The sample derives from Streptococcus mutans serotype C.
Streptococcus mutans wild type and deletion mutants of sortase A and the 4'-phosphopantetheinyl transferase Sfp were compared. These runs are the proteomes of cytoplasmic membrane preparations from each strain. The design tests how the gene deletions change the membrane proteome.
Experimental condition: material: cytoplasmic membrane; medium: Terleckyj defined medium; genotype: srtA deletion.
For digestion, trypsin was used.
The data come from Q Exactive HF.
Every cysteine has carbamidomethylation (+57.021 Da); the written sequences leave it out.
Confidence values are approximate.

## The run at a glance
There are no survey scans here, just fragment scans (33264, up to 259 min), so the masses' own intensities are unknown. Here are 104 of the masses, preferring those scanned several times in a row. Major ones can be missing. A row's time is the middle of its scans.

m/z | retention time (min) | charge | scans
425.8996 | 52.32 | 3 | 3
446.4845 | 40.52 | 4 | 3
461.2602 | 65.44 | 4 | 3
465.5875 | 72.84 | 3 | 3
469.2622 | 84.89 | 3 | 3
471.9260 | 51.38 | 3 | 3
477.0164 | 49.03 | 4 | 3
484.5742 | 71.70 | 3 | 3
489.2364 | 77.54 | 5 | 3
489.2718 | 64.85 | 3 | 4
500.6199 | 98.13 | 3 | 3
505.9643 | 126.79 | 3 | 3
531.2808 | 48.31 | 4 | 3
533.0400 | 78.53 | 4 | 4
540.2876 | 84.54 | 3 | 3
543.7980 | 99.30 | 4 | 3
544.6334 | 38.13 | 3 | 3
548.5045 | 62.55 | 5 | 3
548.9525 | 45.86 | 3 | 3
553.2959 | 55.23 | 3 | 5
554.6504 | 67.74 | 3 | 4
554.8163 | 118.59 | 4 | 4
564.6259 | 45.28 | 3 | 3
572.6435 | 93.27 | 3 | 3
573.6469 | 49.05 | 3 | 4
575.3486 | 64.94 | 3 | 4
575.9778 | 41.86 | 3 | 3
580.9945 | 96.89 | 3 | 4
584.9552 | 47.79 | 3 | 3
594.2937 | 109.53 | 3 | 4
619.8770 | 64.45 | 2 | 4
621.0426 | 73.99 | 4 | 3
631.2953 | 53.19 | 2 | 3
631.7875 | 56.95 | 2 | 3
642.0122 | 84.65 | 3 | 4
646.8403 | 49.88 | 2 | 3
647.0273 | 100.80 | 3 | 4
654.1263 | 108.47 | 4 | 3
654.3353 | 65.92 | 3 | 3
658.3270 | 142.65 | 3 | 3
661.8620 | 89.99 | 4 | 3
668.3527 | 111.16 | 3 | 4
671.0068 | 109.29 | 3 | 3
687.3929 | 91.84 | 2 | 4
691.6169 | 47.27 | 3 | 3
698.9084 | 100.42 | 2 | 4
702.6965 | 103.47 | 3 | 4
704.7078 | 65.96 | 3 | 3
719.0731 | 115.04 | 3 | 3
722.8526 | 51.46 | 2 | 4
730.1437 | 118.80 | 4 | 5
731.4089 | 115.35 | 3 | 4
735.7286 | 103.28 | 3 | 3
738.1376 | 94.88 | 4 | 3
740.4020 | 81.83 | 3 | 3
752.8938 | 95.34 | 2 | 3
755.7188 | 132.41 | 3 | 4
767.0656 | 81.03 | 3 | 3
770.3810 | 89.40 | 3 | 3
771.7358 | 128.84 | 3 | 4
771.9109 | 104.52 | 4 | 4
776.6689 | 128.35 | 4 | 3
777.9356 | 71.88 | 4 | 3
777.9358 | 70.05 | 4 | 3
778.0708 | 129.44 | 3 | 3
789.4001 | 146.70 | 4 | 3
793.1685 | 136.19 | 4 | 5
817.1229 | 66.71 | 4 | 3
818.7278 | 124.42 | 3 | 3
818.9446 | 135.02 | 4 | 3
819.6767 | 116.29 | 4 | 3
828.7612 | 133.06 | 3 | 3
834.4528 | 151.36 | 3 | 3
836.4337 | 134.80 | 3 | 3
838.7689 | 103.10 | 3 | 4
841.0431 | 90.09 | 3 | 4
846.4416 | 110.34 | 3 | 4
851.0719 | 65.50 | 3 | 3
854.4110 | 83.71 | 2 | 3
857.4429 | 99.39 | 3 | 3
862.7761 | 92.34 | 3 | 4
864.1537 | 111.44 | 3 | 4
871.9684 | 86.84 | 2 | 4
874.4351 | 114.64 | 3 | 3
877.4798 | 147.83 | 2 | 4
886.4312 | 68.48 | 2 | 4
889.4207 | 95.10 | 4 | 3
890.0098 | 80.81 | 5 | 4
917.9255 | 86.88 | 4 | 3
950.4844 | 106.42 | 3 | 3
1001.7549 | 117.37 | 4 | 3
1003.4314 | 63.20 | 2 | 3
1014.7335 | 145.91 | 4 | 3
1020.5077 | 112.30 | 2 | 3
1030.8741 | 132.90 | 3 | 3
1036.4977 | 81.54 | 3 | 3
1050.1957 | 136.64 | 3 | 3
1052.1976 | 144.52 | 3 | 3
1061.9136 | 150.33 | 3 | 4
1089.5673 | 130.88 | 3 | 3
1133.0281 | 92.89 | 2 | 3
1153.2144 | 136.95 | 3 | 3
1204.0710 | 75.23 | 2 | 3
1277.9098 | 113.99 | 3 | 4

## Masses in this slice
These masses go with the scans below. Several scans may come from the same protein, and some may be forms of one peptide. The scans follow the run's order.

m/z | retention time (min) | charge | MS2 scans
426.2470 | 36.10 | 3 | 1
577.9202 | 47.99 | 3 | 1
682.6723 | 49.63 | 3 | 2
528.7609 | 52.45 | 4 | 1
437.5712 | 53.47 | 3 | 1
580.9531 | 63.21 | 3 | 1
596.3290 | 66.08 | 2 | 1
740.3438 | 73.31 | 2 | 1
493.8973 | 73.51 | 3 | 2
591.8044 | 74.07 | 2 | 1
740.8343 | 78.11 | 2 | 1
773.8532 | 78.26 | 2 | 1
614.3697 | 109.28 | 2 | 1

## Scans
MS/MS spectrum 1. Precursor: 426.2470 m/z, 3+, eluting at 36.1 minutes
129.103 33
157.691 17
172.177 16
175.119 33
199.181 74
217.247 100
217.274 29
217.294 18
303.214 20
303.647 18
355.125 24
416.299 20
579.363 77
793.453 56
Annotated peaks: y1+ 175.119, a2+ 199.181, y2+ 303.214, y3+ 416.299, y4+ 579.363, y6+ 793.453
Assignment: LIEQDVYIKR
Confidence: near certain, 99%

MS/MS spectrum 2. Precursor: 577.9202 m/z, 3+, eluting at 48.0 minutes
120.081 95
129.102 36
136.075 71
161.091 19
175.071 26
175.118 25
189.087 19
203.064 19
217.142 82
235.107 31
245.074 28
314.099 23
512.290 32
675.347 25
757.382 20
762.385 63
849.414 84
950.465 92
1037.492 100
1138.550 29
Annotated peaks: immonium F 120.081, immonium Y 136.075, int(TS-CO) 161.091, a2+ 175.071, y1+ 175.118, int(TS) 189.087, b2+ 203.064, int(ED) 245.074, b3-H2O+ 314.099, y4+ 512.290, y5+ 675.347, y6+ 762.385, y7+ 849.414, y8+ 950.465, y9+ 1037.492, y10+ 1138.550
Assignment: N[Deamidated]SEDFTSTSSYSHIR
Confidence: very likely, 90%

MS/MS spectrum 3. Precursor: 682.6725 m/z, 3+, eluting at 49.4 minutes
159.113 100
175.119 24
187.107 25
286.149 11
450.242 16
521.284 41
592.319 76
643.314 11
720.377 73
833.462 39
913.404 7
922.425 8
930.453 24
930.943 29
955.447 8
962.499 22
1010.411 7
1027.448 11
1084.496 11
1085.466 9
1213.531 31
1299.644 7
Annotated peaks: a2+ 159.113, y1+ 175.119, b2+ 187.107, y2-NH3+ 286.149, y3+ 450.242, y4+ 521.284, y5+ 592.319, b6+ 643.314, y6+ 720.377, y7+ 833.462, y16++ 930.453, b9+ 955.447, y8+ 962.499, b10+ 1084.496, b11+ 1213.531
Assignment: SVNGREPSQEELQAAFQR
Confidence: near certain, 99%

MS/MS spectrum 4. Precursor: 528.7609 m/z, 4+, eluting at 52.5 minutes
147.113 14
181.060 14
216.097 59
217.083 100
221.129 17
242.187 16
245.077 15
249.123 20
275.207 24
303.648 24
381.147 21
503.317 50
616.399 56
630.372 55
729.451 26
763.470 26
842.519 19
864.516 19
Annotated peaks: y1+ 147.113, a2+ 216.097, int(ED-CO) 217.083, int(TF-CO) 221.129, int(IK) 242.187, int(ED) 245.077, int(TF) 249.123, y2+ 275.207, y4+ 503.317, y5+ 616.399, y6+ 763.470, y7+ 864.516
Assignment: ENKQNNFEDETFLDIKK
Confidence: very likely, 90%

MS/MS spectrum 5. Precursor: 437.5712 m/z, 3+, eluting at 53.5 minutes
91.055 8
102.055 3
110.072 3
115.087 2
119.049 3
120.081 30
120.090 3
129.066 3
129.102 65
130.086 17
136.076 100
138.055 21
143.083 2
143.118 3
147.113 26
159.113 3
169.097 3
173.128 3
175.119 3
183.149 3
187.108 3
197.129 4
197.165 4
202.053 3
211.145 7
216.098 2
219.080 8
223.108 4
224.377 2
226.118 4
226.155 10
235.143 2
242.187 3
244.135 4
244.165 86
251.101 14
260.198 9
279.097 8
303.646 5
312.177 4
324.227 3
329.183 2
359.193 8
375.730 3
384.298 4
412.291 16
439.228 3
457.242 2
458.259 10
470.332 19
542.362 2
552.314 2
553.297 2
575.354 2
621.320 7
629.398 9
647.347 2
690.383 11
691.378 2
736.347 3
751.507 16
Annotated peaks: y1-H2O+ 129.102, y1-NH3+ 130.086, immonium Y 136.076, y1+ 147.113, y2-H2O+ 226.155, b2+ 242.187, y2+ 244.165, int(YD-CO) 251.101, int(YD) 279.097, y3+ 359.193, a4+ 384.298, b4+ 412.291, y4+ 458.259, b5+ 575.354, y5+ 621.320, b6+ 690.383, y6+ 736.347
Assignment: KLGLYDYVDPK
Confidence: near certain, 99%

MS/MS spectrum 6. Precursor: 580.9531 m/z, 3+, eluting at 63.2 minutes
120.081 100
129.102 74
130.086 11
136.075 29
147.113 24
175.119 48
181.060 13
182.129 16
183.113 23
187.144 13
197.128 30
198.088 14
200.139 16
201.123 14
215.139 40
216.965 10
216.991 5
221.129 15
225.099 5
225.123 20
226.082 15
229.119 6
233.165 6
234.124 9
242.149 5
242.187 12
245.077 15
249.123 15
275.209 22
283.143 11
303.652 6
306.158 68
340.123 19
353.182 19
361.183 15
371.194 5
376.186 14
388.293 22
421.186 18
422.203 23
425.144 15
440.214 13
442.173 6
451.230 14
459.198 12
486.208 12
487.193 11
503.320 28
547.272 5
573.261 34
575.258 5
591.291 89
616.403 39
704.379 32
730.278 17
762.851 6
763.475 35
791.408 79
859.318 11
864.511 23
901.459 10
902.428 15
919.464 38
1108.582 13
Against scan 4, the neutral mass is about 371.18 Da lighter. Recurring here: that scan's y1+, y2+, y4+, y5+ and y6+.
Annotated peaks: immonium F 120.081, y1-H2O+ 129.102, y1-NH3+ 130.086, y1+ 147.113, b2-H2O+ 225.099, b2-NH3+ 226.082, y2+ 275.209, b3-NH3+ 340.123, int(FLD) 376.186, y3+ 388.293, b4-H2O+ 486.208, b4-NH3+ 487.193, y4+ 503.320, y5+ 616.403, b6-H2O+ 730.278, y6+ 763.475, b7-H2O+ 859.318, y9+ 1108.582
Assignment: QNNFEDETFLDIKK
Confidence: near certain, 99%
Further peaks fit a co-eluting peptide: ELQSLGLDMR [z=2] - y1+ 175.119, y2+ 306.158, b3+ 371.194, y3+ 421.186, y5+ 591.291, y6+ 704.379, y7+ 791.408, y8+ 919.464

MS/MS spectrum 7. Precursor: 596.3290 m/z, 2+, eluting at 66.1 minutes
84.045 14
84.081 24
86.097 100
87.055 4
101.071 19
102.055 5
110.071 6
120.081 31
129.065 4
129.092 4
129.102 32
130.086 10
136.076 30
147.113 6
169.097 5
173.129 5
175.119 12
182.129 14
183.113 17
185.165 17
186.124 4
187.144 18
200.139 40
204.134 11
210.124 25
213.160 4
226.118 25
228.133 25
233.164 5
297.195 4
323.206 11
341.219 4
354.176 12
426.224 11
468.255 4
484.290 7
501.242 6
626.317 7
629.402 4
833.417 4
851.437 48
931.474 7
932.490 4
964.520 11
Annotated peaks: immonium Q-NH3 84.045, immonium K-NH3 84.081, immonium L/I 86.097, a1+ 101.071, immonium F 120.081, y1-H2O+ 129.102, y1-NH3+ 130.086, y1+ 147.113, int(VI-CO) 185.165, y2-H2O+ 186.124, a2+ 200.139, y2+ 204.134, b2-H2O+ 210.124, int(VI) 213.160, int(PQ) 226.118, b2+ 228.133, b3-H2O+ 323.206, b3+ 341.219, int(PQQ) 354.176, y7++ 426.224, int(PQQF) 501.242, y7+ 851.437, y8+ 964.520
Assignment: QVIPQQFFGK
Confidence: very likely, 90%

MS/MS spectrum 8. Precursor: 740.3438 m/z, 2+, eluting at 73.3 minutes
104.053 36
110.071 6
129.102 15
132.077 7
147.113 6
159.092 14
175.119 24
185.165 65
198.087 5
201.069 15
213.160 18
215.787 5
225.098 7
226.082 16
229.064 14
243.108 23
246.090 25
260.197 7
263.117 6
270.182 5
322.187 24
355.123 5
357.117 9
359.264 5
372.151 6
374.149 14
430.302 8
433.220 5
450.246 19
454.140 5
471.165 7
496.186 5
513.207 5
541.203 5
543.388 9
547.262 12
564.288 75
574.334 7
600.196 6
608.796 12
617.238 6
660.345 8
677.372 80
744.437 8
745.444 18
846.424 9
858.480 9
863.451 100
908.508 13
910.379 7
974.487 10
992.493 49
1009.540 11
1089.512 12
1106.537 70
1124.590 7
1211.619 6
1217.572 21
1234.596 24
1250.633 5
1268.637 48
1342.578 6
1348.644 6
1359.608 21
Annotated peaks: immonium M 104.053, immonium W 159.092, y1+ 175.119, b2-NH3+ 229.064, int(NQ) 243.108, b2+ 246.090, y2+ 322.187, int(QNE) 372.151, b3+ 374.149, y3-NH3+ 433.220, y3+ 450.246, b4-NH3+ 471.165, y4-NH3+ 547.262, y4+ 564.288, y9-H2O++ 608.796, b5+ 617.238, y5-NH3+ 660.345, y5+ 677.372, y6-NH3+ 846.424, y6+ 863.451, y7-H2O+ 974.487, y7+ 992.493, y8-NH3+ 1089.512, y8+ 1106.537, y9-NH3+ 1217.572, y9+ 1234.596, y10+ 1348.644
Assignment: MNQNEWLNQFR
Confidence: near certain, 99%
Further peaks fit a co-eluting peptide: LVGSDTYSDLAVIK [z=2] - y1+ 147.113, b2+ 213.160, y2+ 260.197, b3+ 270.182, y3+ 359.264, y4+ 430.302, y5+ 543.388, y7+ 745.444, y8+ 908.508, y11+ 1211.619, y12+ 1268.637

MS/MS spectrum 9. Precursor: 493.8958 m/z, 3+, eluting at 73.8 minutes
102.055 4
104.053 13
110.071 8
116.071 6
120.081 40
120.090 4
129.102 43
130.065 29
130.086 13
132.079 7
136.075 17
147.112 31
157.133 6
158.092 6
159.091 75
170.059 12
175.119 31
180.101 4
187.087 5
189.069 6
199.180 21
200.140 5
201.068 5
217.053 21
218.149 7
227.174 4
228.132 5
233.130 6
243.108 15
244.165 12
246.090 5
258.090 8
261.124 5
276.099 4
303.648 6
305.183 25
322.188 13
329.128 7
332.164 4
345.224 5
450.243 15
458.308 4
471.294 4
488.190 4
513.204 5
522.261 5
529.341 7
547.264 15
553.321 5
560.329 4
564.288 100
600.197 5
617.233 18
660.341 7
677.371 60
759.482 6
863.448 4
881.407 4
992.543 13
The same neutral mass as scan 8, at another charge and at about the same time. The peaks in common include scan 8's b2+, b5+, y1+, y2+, y3+, y4+, y5+ and y6+.
Annotated peaks: immonium E 102.055, immonium M 104.053, immonium F 120.081, y1-NH3+ 158.092, immonium W 159.091, y1+ 175.119, int(LN-CO) 200.140, int(LN) 228.132, int(NQ) 243.108, b2+ 246.090, y2+ 322.188, y3+ 450.243, b4+ 488.190, y4-NH3+ 547.264, y4+ 564.288, b5+ 617.233, y5-NH3+ 660.341, y5+ 677.371, y6+ 863.448
Assignment: MNQNEWLNQFR
Confidence: near certain, 99%

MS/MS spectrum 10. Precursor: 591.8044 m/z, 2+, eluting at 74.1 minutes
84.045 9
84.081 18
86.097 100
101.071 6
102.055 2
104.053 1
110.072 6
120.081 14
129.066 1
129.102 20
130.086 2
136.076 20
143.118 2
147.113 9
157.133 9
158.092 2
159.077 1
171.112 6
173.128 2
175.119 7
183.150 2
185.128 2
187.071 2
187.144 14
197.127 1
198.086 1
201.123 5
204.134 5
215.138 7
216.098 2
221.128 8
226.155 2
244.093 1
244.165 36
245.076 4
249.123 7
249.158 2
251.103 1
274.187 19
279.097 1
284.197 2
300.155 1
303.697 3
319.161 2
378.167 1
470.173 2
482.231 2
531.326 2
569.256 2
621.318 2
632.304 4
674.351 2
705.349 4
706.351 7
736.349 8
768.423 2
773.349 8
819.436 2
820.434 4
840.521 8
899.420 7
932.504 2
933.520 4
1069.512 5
Relative to scan 5, the neutral mass is about 128.10 Da lighter. Shared peaks include that scan's y1+, y2+, y5+ and y6+. Moved by the same mass: that scan's b4+ to 284.197 (b3+ here).
Annotated peaks: immonium K-NH3 84.081, immonium L/I 86.097, y1-H2O+ 129.102, y1-NH3+ 130.086, immonium Y 136.076, a2+ 143.118, y1+ 147.113, b2+ 171.112, y2-H2O+ 226.155, y2+ 244.165, int(YD-CO) 251.103, int(YD) 279.097, b3+ 284.197, int(DYV) 378.167, y5+ 621.318, y6+ 736.349, y7+ 899.420, y9+ 1069.512
Assignment: LGLYDYVDPK
Confidence: near certain, 99%

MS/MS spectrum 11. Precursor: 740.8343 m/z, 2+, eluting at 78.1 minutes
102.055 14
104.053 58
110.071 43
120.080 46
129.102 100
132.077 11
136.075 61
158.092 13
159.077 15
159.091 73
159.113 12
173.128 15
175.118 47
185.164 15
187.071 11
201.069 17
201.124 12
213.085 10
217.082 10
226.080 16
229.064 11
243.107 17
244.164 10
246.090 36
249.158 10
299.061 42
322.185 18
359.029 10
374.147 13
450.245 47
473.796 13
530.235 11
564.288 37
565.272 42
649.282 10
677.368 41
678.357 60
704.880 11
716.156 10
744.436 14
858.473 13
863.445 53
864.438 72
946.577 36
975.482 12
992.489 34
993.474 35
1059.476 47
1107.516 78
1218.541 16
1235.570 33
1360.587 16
Against scan 8, this peptide measures about 0.98 Da heavier. Recurring here: that scan's b2+, b3+, y1+, y2+ and y3+. Moved by the same mass: that scan's y4+ to 565.272, y5+ to 678.357, y6+ to 864.438, y7+ to 993.474, y8+ to 1107.516.
Annotated peaks: immonium E 102.055, immonium M 104.053, immonium F 120.080, y1-NH3+ 158.092, immonium W 159.091, y1+ 175.118, b2-NH3+ 229.064, int(NQ) 243.107, b2+ 246.090, y2+ 322.185, b3+ 374.147, y3+ 450.245, y4+ 565.272, y5+ 678.357, y6+ 864.438, y7+ 993.474, y8+ 1107.516, y9-NH3+ 1218.541, y9+ 1235.570
Assignment: MNQNEWLN[Deamidated]QFR
Confidence: likely, 70%
Runners-up: MNQN[Deamidated]EWLNQFR - long shot, 25%
The fragments leave the site open.

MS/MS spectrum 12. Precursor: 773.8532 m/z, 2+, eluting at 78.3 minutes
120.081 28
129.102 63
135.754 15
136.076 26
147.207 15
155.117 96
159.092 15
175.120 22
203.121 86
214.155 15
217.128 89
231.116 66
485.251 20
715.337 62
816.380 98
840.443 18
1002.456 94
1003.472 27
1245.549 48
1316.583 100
Annotated peaks: immonium F 120.081, immonium Y 136.076, immonium W 159.092, y1+ 175.120, a2+ 203.121, b2+ 231.116, y3+ 485.251, y5+ 715.337, y6+ 816.380, y7+ 1002.456, y9+ 1245.549, y10+ 1316.583
Assignment: VMANEWTTEYFR
Confidence: near certain, 99%

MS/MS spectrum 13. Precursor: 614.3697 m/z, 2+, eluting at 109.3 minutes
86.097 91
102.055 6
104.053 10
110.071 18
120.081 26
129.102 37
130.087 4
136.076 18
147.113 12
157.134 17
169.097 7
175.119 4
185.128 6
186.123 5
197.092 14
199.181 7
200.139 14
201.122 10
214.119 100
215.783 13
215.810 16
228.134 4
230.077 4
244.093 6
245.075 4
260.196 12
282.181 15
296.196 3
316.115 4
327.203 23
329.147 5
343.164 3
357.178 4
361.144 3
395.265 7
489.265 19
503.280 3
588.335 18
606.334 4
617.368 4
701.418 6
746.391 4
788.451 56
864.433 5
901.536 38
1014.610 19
Annotated peaks: immonium L/I 86.097, y1-H2O+ 129.102, y1-NH3+ 130.087, y1+ 147.113, a2+ 186.123, b2-NH3+ 197.092, int(NL-CO) 200.139, int(LS) 201.122, b2+ 214.119, int(NL) 228.134, int(ND) 230.077, y2+ 260.196, b3+ 327.203, int(VND) 329.147, int(NDL) 343.164, y4+ 489.265, y5+ 588.335, y6+ 701.418, y7+ 788.451, y8+ 901.536, y9+ 1014.610
Assignment: VNLLSLVNDLK
Confidence: near certain, 99%

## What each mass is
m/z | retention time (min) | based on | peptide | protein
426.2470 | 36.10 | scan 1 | LIEQDVYIKR | Uncharacterized protein (Q8DSW4)
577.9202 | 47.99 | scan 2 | N[Deamidated]SEDFTSTSSYSHIR | Uncharacterized protein (Q8DSW4)
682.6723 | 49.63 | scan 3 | SVNGREPSQEELQAAFQR | Uncharacterized protein (Q8DSW4)
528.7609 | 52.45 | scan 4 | ENKQNNFEDETFLDIKK | Uncharacterized protein (Q8DSW4)
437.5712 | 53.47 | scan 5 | KLGLYDYVDPK | HAD family hydrolase (A0AAX1K4M0)
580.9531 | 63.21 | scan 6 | QNNFEDETFLDIKK | Uncharacterized protein (Q8DSW4)
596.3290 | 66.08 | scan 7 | QVIPQQFFGK | RNA methyltransferase (A0AAX1K2E2)
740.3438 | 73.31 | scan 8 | MNQNEWLNQFR | Uncharacterized protein (Q8DSW4)
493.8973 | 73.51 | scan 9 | MNQNEWLNQFR | Uncharacterized protein (Q8DSW4)
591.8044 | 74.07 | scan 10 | LGLYDYVDPK | HAD family hydrolase (A0AAX1K4M0)
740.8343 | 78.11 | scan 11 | MNQNEWLN[Deamidated]QFR (site uncertain) | Uncharacterized protein (Q8DSW4)
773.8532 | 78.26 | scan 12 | VMANEWTTEYFR | HAD family hydrolase (A0AAX1K4M0)
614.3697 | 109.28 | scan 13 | VNLLSLVNDLK | RNA methyltransferase (A0AAX1K2E2)

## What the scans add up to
- Scans 1, 2, 3, 4, 6, 8, 9 and 11: 6 peptides of Uncharacterized protein (SMU_1644c, Q8DSW4). These scans cover residues 1-29, 102-118, 131-145 and 227-236 of its 267 residues.
- Scans 5, 10 and 12: 3 peptides of HAD family hydrolase (IGS65_004220, A0AAX1K4M0). These scans cover residues 54-65 and 137-147 of its 300 residues.
- Scans 7 and 13: 2 peptides of RNA methyltransferase (IGS65_000165, A0AAX1K2E2). These scans cover residues 94-103 and 161-171 of its 246 residues.